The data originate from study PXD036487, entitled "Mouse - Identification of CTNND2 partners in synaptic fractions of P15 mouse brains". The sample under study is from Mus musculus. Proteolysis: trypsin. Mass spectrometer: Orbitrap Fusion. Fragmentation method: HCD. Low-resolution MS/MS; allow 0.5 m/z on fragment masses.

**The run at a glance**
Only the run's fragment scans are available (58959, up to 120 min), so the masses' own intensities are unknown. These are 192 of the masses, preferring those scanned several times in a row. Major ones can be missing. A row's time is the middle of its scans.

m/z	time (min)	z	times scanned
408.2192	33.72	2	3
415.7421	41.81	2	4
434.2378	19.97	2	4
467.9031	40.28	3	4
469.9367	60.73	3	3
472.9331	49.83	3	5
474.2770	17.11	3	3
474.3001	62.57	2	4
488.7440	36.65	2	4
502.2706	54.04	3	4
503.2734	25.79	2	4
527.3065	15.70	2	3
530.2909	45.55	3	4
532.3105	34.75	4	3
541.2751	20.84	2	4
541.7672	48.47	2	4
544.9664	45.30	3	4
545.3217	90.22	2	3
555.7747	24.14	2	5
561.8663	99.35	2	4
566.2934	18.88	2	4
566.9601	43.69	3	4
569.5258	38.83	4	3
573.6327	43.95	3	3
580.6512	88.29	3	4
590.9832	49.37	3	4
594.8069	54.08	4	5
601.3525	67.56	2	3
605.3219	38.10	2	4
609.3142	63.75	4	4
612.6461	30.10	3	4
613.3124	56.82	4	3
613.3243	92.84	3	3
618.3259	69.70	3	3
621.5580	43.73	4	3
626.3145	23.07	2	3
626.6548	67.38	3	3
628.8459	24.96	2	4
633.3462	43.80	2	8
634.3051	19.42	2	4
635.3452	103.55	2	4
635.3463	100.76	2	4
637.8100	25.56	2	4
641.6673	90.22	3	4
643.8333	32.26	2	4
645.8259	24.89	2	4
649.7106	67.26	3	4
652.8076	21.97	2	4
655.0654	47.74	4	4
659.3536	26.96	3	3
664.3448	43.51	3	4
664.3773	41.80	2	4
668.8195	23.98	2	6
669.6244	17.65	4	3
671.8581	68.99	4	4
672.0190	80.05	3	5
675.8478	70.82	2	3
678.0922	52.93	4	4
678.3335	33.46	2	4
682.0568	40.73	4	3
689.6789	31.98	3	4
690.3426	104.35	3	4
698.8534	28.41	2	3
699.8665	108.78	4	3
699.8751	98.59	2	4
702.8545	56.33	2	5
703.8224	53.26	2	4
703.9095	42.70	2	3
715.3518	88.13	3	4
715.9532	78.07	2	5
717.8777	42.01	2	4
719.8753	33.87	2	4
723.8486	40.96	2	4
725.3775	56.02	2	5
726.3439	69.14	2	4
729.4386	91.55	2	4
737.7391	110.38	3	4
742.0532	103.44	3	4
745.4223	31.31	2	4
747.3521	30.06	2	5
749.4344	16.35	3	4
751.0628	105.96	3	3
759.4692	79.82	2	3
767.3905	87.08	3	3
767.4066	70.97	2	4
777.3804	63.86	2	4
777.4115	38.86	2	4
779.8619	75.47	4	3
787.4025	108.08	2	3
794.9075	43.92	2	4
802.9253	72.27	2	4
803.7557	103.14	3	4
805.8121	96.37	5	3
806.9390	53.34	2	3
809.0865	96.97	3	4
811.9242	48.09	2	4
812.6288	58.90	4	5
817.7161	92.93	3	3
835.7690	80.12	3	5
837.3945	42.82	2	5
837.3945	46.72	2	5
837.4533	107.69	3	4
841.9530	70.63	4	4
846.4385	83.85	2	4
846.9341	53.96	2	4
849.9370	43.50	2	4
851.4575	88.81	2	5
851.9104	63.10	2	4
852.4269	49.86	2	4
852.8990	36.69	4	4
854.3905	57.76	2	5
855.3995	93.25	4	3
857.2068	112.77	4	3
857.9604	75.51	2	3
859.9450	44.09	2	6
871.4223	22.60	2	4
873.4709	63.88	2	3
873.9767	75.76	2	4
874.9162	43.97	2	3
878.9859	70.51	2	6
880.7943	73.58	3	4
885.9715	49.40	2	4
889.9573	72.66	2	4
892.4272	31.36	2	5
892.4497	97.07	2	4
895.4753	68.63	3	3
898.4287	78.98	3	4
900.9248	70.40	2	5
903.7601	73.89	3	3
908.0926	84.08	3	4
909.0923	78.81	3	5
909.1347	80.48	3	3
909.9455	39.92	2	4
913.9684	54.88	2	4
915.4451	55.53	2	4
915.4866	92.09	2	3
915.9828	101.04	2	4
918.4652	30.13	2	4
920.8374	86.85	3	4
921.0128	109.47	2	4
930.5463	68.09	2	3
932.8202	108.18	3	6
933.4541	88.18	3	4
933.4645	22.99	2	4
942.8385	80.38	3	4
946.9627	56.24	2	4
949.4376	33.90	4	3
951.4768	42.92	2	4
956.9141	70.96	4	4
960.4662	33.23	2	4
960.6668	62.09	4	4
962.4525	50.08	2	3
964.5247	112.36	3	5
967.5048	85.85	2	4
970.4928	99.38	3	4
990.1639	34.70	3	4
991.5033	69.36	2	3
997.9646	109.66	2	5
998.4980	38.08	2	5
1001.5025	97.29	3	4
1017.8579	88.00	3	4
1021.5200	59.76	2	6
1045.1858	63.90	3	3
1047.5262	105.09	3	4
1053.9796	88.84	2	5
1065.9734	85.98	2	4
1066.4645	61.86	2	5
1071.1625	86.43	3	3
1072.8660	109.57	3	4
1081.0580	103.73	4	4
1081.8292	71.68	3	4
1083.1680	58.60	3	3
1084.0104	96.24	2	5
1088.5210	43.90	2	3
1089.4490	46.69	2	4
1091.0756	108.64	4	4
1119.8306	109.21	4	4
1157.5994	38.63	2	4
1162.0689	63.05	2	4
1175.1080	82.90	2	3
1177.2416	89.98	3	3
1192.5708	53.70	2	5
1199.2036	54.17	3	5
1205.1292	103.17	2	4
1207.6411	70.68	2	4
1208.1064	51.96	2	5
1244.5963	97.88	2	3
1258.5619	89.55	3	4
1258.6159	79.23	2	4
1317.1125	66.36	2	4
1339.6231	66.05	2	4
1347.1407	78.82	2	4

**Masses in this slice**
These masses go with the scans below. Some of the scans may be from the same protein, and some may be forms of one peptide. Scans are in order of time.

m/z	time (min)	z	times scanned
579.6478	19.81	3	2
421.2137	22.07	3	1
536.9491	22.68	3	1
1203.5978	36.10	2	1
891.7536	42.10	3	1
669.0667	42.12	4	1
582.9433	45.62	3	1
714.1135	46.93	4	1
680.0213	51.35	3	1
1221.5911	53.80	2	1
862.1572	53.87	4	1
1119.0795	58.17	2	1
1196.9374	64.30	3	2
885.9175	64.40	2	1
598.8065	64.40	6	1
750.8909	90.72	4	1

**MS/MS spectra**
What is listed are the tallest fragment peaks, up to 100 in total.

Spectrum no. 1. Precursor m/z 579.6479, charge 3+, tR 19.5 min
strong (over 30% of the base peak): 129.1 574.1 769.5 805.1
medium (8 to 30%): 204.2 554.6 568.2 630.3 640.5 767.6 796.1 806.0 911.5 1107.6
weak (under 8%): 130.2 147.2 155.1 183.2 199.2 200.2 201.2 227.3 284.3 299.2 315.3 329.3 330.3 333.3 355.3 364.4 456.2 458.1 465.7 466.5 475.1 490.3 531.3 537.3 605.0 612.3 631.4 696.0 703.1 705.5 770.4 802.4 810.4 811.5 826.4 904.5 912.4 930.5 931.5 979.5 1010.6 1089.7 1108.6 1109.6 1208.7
Explained peaks:
129.1	y1-H2O
147.2	y1
200.2	b2
204.2	y2
329.3	b3
333.3	y3
456.2	y8 2+
458.1	b4
554.6	y10 2+
605.0	y11 2+
612.3	b6-H2O
630.3	b6
640.5	y12 2+
696.0	y13-H2O 2+
703.1	b13 2+
767.6	b14 2+
769.5	y14 2+
796.1	b15 2+ or y15-H2O 2+
805.1	y15 2+
810.4	y7
811.5	y7 isotope
826.4	b8
911.5	y8
912.4	y8 isotope
1010.6	y9
1107.6	y10
1108.6	y10 isotope
1208.7	y11
Peptide call: KAEEATPVTALRHEGK, high
Source protein: Band 4.1-like protein 3 (Epb41l3, Q9WV92)

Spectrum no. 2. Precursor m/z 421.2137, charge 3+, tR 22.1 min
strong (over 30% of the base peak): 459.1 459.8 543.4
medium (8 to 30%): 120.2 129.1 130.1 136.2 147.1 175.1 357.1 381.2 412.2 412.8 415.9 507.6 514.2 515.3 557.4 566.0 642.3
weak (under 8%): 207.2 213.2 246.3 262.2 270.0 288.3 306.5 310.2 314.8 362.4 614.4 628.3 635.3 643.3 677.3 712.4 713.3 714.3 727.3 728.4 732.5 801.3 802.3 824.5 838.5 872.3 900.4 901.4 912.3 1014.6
Explained peaks: none made
Peptide call: none found

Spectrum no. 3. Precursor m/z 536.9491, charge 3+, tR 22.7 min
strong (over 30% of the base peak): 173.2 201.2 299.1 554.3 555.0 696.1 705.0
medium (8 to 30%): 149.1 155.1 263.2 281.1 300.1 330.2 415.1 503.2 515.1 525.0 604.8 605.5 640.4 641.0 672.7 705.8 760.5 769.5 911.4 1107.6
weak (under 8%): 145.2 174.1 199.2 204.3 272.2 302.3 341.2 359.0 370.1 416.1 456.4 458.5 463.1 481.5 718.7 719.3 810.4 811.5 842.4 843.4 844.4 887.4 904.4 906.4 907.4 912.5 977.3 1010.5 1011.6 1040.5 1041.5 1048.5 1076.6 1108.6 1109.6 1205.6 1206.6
Against scan 1, this peptide measures about 128.10 Da lighter. Shared peaks include scan 1's y8, y8 2+, y9, y10, y10 2+, y11 2+, y12 2+ and y14 2+. Moved by the same mass: that scan's b3 to 201.2 (b2 here), b4 to 330.2 (b3 here).
Explained peaks:
173.2	a2
201.2	b2
204.3	y2
330.2	b3
456.4	y8 2+
554.3	y10 2+
604.8	y11 2+
640.4	y12 2+
696.1	y13-H2O 2+
705.0	y13 2+
760.5	y14-H2O 2+
769.5	y14 2+
810.4	y7
811.5	y7 isotope
911.4	y8
912.5	y8 isotope
1010.5	y9
1011.6	y9 isotope
1107.6	y10
1108.6	y10 isotope
Peptide call: AEEATPVTALRHEGK, high
Source protein: Band 4.1-like protein 3 (Epb41l3, Q9WV92)

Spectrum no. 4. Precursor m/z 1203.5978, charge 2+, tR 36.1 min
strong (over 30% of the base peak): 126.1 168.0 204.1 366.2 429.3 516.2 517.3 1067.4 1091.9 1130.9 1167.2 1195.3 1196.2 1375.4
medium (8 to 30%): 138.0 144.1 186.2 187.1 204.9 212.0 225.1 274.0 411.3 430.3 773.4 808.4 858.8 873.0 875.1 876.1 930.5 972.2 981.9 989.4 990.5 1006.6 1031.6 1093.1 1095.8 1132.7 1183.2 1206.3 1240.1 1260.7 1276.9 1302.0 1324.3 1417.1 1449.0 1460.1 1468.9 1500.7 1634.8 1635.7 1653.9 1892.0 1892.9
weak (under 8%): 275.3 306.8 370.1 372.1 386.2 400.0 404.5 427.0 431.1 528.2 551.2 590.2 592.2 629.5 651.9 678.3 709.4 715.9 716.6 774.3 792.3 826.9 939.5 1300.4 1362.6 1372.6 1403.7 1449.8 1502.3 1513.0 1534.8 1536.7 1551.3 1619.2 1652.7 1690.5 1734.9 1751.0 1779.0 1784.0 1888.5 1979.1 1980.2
Explained peaks:
225.1	b2
275.3	y3
372.1	b3
411.3	y5-H2O
429.3	y5
430.3	y5 isotope
516.2	y6
629.5	y7
716.6	y8
773.4	y9
774.3	y9 isotope
875.1	b8
876.1	b8 isotope
989.4	b19 2+
1031.6	b9
1091.9	y22 2+
1130.9	b23 2+ or b10
1375.4	y15
1534.8	b14
Peptide call: SHFESSTVRVESTSVGSISPGGAK, fairly high / HSFESSTVRVESTSVGSISPGGAK, very low
Source protein: Band 4.1-like protein 3 (Epb41l3, Q9WV92)

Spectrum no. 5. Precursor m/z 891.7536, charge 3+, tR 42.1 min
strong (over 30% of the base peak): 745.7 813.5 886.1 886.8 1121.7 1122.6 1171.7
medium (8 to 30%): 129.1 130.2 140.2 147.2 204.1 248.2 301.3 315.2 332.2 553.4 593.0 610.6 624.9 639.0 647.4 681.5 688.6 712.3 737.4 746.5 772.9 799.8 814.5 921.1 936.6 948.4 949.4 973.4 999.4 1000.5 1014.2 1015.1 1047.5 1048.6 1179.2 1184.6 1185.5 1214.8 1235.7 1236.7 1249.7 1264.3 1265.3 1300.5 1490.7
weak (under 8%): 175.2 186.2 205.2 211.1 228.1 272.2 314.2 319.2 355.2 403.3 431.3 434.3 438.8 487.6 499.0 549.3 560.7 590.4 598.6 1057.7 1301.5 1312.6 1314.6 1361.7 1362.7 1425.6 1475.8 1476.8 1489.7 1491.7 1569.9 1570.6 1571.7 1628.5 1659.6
Explained peaks:
129.1	y1-H2O
147.2	y1
186.2	y2-H2O
204.1	y2
301.3	b2
314.2	y3-H2O
332.2	y3
431.3	y4
487.6	b7 2+
560.7	b8 2+
593.0	y11 2+
624.9	b9 2+
647.4	y6
681.5	b10 2+
745.7	b11 2+
813.5	b12 2+
886.1	precursor-H2O 3+
921.1	b14 2+
948.4	y9
949.4	y9 isotope
973.4	b7
1014.2	b16 2+
1047.5	y10
1048.6	y10 isotope
1057.7	b17 2+
1121.7	b18 2+ or y19-NH3 2+
1171.7	b19 2+
1184.6	y11
1235.7	b20 2+
1264.3	b21 2+
1312.6	y12
1361.7	b10
1425.6	y13
1489.7	b11
1490.7	b11 isotope
Peptide call: YHNRDTWFQLQHVDADSEVQGK, high
Source protein: Ras GTPase-activating protein 3 (Rasa3, Q60790)

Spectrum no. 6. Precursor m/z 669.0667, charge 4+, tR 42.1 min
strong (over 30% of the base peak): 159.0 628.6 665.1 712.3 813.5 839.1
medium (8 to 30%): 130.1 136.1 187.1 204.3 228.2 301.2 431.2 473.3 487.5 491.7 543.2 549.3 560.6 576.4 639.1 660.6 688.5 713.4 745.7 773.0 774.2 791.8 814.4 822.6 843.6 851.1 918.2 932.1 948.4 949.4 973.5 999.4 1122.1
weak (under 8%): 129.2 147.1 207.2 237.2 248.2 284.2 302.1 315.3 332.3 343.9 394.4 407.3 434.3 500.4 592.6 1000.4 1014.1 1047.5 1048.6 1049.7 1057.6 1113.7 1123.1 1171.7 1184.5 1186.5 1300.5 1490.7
The same neutral mass as scan 5, in a different charge state and at about the same time. Recurring here: scan 5's y1, y2, y3, y4, y9, y10, y11 and y11 2+.
Explained peaks:
129.2	y1-H2O
130.1	y1-NH3
136.1	imm. Y
147.1	y1
159.0	imm. W
187.1	y2-NH3
204.3	y2
301.2	b2
332.3	y3
343.9	b5 2+
394.4	b6 2+
431.2	y4
487.5	b7 2+
560.6	b8 2+ or y5
592.6	y11 2+
745.7	b11 2+
791.8	y20 3+
813.5	b12 2+
851.1	y15 2+
948.4	y9
949.4	y9 isotope
973.5	b7
1014.1	b16 2+
1047.5	y10
1048.6	b17-H2O 2+
1057.6	b17 2+
1122.1	b18 2+
1171.7	b19 2+
1184.5	y11
Peptide call: YHNRDTWFQLQHVDADSEVQGK, high
Source protein: Ras GTPase-activating protein 3 (Rasa3, Q60790)

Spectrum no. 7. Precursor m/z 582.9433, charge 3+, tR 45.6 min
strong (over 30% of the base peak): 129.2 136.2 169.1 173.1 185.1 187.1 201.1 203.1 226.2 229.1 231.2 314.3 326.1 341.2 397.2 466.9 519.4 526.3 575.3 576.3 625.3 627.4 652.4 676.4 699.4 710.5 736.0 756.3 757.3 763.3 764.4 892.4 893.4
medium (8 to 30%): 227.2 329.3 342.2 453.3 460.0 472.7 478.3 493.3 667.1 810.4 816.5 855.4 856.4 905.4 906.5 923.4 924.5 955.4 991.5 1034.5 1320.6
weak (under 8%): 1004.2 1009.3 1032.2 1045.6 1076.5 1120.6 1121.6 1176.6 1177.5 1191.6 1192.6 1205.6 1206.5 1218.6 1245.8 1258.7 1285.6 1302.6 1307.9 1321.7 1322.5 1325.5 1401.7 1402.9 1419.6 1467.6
Explained peaks:
203.1	a2
226.2	y2-H2O
231.2	b2
341.2	y3
478.3	y4
575.3	y5
627.4	b6
676.4	y6
710.5	y13 2+
756.3	b7
757.3	b7 isotope
763.3	y7
764.4	y7 isotope
816.5	b15 2+
855.4	b8
892.4	y8
893.4	y8 isotope
991.5	y9
1120.6	y10
1121.6	y10 isotope
1191.6	y11
1302.6	y12-H2O
1320.6	y12
1321.7	y12 isotope
1401.7	y13-H2O
1419.6	y13
Peptide call: TEPVEAEVESTPHPQP, high
Source protein: Band 4.1-like protein 3 (Epb41l3, Q9WV92)

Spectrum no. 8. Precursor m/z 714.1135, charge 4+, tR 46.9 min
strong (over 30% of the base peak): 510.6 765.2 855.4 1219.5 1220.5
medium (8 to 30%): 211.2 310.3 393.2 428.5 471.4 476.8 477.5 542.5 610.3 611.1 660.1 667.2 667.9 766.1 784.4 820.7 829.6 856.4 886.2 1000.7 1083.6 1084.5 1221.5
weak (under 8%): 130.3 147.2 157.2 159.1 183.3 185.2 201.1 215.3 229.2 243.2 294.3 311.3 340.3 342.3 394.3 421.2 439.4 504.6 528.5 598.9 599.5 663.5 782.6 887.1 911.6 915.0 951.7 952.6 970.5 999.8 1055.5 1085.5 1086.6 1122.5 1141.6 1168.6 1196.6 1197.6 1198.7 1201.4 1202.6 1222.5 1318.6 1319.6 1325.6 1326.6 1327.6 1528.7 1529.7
Explained peaks:
147.2	y1
157.2	a2
185.2	b2
393.2	b7 2+
428.5	b8 2+
476.8	b9 2+
510.6	y14 3+
542.5	b10 2+
598.9	b11 2+
610.3	y11 2+
660.1	y12 2+
663.5	b12 2+
667.2	y18 3+
765.2	y14 2+
784.4	b7
820.7	y15-H2O 2+
829.6	y15 2+
855.4	b8
856.4	b8 isotope
886.2	y16 2+
951.7	y17 2+
1055.5	a10
1083.6	b10
1084.5	b10 isotope
1122.5	y10
1196.6	b11
1197.6	b11 isotope
1219.5	y11
1220.5	y11 isotope
1318.6	y12
1319.6	y12 isotope
1325.6	b12
1326.6	b12 isotope
1528.7	y14
1529.7	y14 isotope
Peptide call: LAARQEDAPMIEPLVPEETKQSSGEK, high
Source protein: Band 4.1-like protein 3 (Epb41l3, Q9WV92)

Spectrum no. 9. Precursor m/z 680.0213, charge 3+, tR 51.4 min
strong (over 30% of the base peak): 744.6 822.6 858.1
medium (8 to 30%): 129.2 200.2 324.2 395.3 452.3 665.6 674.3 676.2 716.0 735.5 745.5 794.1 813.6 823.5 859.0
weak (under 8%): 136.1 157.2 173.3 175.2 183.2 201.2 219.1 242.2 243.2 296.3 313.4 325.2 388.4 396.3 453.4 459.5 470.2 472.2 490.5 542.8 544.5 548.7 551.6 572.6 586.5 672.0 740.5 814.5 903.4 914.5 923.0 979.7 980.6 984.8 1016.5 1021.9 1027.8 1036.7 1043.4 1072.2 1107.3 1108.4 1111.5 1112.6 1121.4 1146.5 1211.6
Explained peaks:
136.1	imm. Y
175.2	y1
183.2	a2
296.3	a3
313.4	y2-H2O
324.2	b3
395.3	b4
396.3	b4 isotope
452.3	b5
453.4	b5 isotope
551.6	b6
665.6	y10 2+
674.3	precursor-H2O 3+
716.0	y11 2+
735.5	y12-H2O 2+
744.6	y12 2+
794.1	y13 2+
813.6	y14-H2O 2+ or y6-NH3
822.6	y14 2+ or b9
858.1	y15 2+
914.5	y16 2+
Peptide call: (pyro)-QVIAGVGTLEQEHAQYRR, high
Source protein: Ras GTPase-activating protein 3 (Rasa3, Q60790)

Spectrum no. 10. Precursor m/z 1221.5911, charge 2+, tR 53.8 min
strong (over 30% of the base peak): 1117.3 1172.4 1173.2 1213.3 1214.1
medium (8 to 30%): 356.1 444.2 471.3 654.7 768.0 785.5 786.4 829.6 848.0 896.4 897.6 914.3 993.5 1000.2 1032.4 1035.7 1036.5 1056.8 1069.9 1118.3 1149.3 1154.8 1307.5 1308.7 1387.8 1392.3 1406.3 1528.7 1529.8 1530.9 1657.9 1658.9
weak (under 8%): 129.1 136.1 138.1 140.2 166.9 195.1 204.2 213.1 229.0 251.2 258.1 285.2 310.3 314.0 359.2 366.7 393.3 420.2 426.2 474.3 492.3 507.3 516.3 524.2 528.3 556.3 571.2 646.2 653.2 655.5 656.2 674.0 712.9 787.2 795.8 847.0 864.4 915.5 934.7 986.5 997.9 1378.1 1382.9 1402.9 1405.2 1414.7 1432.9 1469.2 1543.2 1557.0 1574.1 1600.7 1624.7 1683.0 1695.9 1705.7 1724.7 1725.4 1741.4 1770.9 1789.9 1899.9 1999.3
Relative to scan 8, the neutral mass is about 411.26 Da lighter. Shared peaks include scan 8's y14 and y15 2+. Moved by the same mass: that scan's b8 to 444.2 (b4 here), b11 to 785.5 (b7 here), b12 to 914.3 (b8 here).
Explained peaks:
129.1	y1-H2O
258.1	b2
356.1	b3-NH3
420.2	y4
426.2	b4-H2O
444.2	b4
507.3	y5
524.2	b5-NH3
785.5	b7
829.6	y15 2+
864.4	y8
896.4	b8-H2O
897.6	b8-NH3
914.3	b8
993.5	y9
1000.2	y18 2+
1035.7	y19 2+
1414.7	y13-NH3
1528.7	y14
1529.8	y14 isotope
1657.9	y15
1658.9	y15 isotope
1770.9	y16
1789.9	b16-H2O
Peptide call: QEDAPMIEPLVPEETKQSSGEK, fairly high
Source protein: Band 4.1-like protein 3 (Epb41l3, Q9WV92)

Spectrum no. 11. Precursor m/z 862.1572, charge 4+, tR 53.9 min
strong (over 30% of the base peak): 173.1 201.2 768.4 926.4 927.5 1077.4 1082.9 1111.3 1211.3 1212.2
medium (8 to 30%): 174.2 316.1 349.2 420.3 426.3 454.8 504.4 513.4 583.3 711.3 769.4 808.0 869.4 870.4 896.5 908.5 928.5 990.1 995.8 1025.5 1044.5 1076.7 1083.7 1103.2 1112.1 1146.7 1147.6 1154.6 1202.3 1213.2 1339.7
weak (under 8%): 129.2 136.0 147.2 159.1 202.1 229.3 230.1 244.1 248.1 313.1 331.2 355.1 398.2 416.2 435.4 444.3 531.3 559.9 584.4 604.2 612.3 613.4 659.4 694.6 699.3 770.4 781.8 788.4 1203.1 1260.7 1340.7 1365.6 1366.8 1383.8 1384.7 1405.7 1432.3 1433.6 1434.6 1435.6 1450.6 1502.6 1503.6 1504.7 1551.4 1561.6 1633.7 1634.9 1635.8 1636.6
Explained peaks:
129.2	y1-H2O
136.0	imm. Y
147.2	y1
173.1	a2
201.2	b2
230.1	y2-H2O
248.1	y2
316.1	b3
331.2	y3-H2O
349.2	y3
355.1	b4-H2O
416.2	a5
420.3	y4
435.4	y8 2+
444.3	b5
513.4	y10 2+
531.3	b6
583.3	y5
584.4	y5 isotope
612.3	b7-H2O
699.3	b8-H2O
711.3	y6
768.4	y7
769.4	y7 isotope
808.0	b23 3+
869.4	y8
870.4	y8 isotope
908.5	y9-H2O
926.4	y9
927.5	y9 isotope
1025.5	y10
1044.5	y30 3+
1082.9	y31 3+
1111.3	b21 2+
1146.7	b22 2+
1154.6	y11
1211.3	b23 2+
1260.7	b24 2+
1339.7	b13 or b26 2+
1383.8	y14
1384.7	y14 isotope
1502.6	b14
1503.6	b14 isotope
1633.7	b15
Peptide call: SLDGASVSENHEIYMKDSVSAAEVGTGQYATTK, high
Source protein: Band 4.1-like protein 3 (Epb41l3, Q9WV92)

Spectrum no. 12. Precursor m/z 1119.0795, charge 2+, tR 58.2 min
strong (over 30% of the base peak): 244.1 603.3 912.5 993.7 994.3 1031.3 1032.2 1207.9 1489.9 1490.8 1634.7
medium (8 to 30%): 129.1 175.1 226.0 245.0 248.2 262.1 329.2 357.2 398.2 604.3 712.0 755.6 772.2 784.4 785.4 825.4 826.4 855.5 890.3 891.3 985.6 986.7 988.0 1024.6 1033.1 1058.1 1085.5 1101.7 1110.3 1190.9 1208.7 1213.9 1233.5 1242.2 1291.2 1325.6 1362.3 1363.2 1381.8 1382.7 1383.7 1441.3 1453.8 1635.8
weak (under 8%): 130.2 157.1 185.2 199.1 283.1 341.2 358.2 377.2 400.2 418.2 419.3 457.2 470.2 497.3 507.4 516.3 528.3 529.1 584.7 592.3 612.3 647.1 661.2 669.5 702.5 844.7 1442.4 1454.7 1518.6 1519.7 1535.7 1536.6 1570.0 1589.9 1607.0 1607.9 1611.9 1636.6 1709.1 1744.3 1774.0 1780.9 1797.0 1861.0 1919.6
Against scan 8, the neutral mass is about 616.28 Da lighter. Shared peaks include that scan's b2, b7, b8 and b12. Shifted by that mass: scan 8's y11 to 603.3 (y5 here), y12 to 702.5 (y6 here), y14 to 912.5 (y8 here).
Explained peaks:
129.1	y1-H2O
157.1	a2
185.2	b2
248.2	y2
377.2	y3
603.3	y5
604.3	y5 isotope
669.5	b6
702.5	y6
712.0	b13 2+
784.4	b7
785.4	b7 isotope
855.5	b8
912.5	y8
1024.6	y9-NH3
1110.3	precursor-H2O 2+
1325.6	b12
1382.7	y12
1383.7	y12 isotope
1453.8	y13
1454.7	y13 isotope
1518.6	b14-NH3
1519.7	b14-NH3 isotope
1535.7	b14
1536.6	b14 isotope
1634.7	b15
1635.8	b15 isotope
1861.0	b17
Peptide call: LAARQEDAPMIEPLVPEETK, high
Source protein: Band 4.1-like protein 3 (Epb41l3, Q9WV92)

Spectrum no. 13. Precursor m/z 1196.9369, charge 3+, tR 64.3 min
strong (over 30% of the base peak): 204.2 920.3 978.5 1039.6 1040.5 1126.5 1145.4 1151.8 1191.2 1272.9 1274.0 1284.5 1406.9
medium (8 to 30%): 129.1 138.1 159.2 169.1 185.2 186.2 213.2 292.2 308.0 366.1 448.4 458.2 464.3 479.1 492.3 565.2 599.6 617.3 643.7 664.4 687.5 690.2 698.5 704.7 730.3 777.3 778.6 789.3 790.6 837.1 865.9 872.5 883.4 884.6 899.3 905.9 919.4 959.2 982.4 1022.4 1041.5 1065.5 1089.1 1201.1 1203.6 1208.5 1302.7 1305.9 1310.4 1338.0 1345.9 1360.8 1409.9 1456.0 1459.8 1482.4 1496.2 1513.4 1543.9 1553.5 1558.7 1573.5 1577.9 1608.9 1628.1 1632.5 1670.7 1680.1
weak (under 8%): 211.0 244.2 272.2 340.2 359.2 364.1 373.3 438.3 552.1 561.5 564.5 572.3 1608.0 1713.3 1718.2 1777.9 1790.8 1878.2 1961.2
Explained peaks:
129.1	y1-H2O
185.2	a2
213.2	b2
565.2	y5
777.3	y7
1089.1	y20-H2O 2+
1145.4	b22 2+
1338.0	b25 2+
1345.9	y24 2+
1459.8	y26 2+
1543.9	y28-H2O 2+
1577.9	b29 2+ or b15
1670.7	b31 2+
1961.2	b19
Peptide call: IVITGDADIDHDQALAQAIKEAKEQHPDMSVTK picked at isotope +1, very low / IVITGDADIDHDQALAQ(deam)AIKEAKEQHPDMSVTK, very low
Source protein: Band 4.1-like protein 3 (Epb41l3, Q9WV92), if the peptide is right

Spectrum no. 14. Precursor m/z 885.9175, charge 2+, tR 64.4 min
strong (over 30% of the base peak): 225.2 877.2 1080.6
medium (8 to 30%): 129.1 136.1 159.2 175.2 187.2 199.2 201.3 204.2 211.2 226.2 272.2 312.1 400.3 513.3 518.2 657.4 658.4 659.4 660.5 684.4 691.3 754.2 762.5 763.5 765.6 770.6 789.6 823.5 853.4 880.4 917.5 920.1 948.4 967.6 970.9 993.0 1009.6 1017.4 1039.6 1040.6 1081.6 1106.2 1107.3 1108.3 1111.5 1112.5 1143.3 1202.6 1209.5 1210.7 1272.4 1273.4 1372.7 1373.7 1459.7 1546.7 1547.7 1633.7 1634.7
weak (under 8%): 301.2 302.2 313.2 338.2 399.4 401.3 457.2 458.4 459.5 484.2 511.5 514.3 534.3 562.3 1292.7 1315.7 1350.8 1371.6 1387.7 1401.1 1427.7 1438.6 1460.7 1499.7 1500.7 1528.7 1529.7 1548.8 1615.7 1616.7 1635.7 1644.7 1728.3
Explained peaks:
136.1	imm. Y
159.2	imm. W
175.2	y1
225.2	b2
272.2	y2
312.1	b3
399.4	b4
400.3	y3
513.3	y4
534.3	a5
562.3	b5
660.5	y5
691.3	b6
823.5	y6
877.2	precursor-H2O 2+
948.4	b8
1009.6	y7
1080.6	y8
1081.6	y8 isotope
1111.5	b9
1209.5	y9
1210.7	y9 isotope
1371.6	b11
1372.7	y10
1373.7	y10 isotope
1459.7	y11
1460.7	y11 isotope
1499.7	b12
1500.7	b12 isotope
1528.7	y12-H2O
1546.7	y12
1547.7	y12 isotope
1615.7	y13-H2O
1616.7	y13-NH3
1633.7	y13
1634.7	y13 isotope
Peptide call: HSSSYEAWYFLQPR, high
Source protein: Ras GTPase-activating protein 3 (Rasa3, Q60790)

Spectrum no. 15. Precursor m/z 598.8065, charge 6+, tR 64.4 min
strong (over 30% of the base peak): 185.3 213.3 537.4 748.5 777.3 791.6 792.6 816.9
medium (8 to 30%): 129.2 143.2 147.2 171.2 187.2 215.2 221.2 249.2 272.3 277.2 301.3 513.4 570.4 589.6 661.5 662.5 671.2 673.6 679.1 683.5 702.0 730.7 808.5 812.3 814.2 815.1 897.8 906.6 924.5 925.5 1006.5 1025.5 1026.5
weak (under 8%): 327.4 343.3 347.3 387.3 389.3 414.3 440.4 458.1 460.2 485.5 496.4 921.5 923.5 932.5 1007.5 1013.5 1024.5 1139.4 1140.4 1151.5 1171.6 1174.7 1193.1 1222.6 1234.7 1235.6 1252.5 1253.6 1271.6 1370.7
Explained peaks:
129.2	y1-H2O
147.2	y1
185.3	a2
213.3	b2
347.3	y3
389.3	y7 2+
458.1	y8 2+
671.2	y18 3+
777.3	y7
906.6	y16 2+
924.5	b18 2+
1006.5	y18 2+
1013.5	b10
1024.5	y9-H2O
1025.5	y9-NH3
1026.5	y9-NH3 isotope
1171.6	y10
1370.7	y12
Peptide call: IVITGDADIDHDQALAQAIKEAKEQHPDMSVTK, fairly high
Source protein: Band 4.1-like protein 3 (Epb41l3, Q9WV92)

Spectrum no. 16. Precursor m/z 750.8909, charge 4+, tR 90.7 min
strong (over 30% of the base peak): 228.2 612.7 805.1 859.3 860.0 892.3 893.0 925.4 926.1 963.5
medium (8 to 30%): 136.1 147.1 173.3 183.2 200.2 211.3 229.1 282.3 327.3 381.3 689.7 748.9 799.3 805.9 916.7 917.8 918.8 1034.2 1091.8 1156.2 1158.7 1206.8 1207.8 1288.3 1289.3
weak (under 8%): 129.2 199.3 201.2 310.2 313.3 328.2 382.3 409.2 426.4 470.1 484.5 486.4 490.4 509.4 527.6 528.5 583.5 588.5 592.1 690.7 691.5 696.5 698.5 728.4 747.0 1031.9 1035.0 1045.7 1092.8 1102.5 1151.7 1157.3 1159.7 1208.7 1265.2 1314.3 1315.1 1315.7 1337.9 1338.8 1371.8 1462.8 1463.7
Explained peaks:
129.2	y1-H2O
136.1	imm. Y
147.1	y1
200.2	a2
228.2	b2
310.2	b3-NH3
327.3	b3
409.2	b4-NH3
426.4	b4
484.5	y8 2+
486.4	y4
689.7	y17 3+
799.3	y13 2+
805.1	y20 3+
859.3	y21 3+
892.3	b15 2+ or y22 3+
925.4	y23 3+
963.5	y24 3+
1034.2	y17 2+
1091.8	y18 2+
1156.2	y19 2+
1206.8	y20 2+
1288.3	y21 2+
1337.9	y22 2+
Peptide call: LNVVYTEDHVFSSEYYSPLRDLLLK, high
Source protein: Ras GTPase-activating protein 3 (Rasa3, Q60790)

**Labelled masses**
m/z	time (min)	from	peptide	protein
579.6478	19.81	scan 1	KAEEATPVTALRHEGK	Epb41l3
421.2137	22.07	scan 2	unknown	-
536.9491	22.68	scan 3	AEEATPVTALRHEGK	Epb41l3
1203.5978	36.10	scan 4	SHFESSTVRVESTSVGSISPGGAK	Epb41l3
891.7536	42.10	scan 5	YHNRDTWFQLQHVDADSEVQGK	Rasa3
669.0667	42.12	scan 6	YHNRDTWFQLQHVDADSEVQGK	Rasa3
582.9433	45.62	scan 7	TEPVEAEVESTPHPQP	Epb41l3
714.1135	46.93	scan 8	LAARQEDAPMIEPLVPEETKQSSGEK	Epb41l3
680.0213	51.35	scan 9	(pyro)-QVIAGVGTLEQEHAQYRR	Rasa3
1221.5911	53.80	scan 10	QEDAPMIEPLVPEETKQSSGEK	Epb41l3
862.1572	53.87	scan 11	SLDGASVSENHEIYMKDSVSAAEVGTGQYATTK	Epb41l3
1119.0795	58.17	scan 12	LAARQEDAPMIEPLVPEETK	Epb41l3
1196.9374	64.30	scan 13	IVITGDADIDHDQALAQAIKEAKEQHPDMSVTK picked at isotope +1 (only a guess)	Epb41l3, if the peptide is right
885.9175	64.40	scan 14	HSSSYEAWYFLQPR	Rasa3
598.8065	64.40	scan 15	IVITGDADIDHDQALAQAIKEAKEQHPDMSVTK	Epb41l3
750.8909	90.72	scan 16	LNVVYTEDHVFSSEYYSPLRDLLLK	Rasa3

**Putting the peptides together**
- Scans 1, 3, 4, 7, 8, 10, 11, 12 and 15: 9 peptides of Band 4.1-like protein 3 (Epb41l3, Q9WV92). These scans cover residues 451-483, 513-528, 605-630, 669-684, 786-809 and 881-913 of its 929 residues. Scan 13 may belong here too.
- Scans 5, 6, 9, 14 and 16: 4 peptides of Ras GTPase-activating protein 3 (Rasa3, Q60790). These scans cover residues 105-126, 255-268, 285-309 and 782-799 of its 834 residues.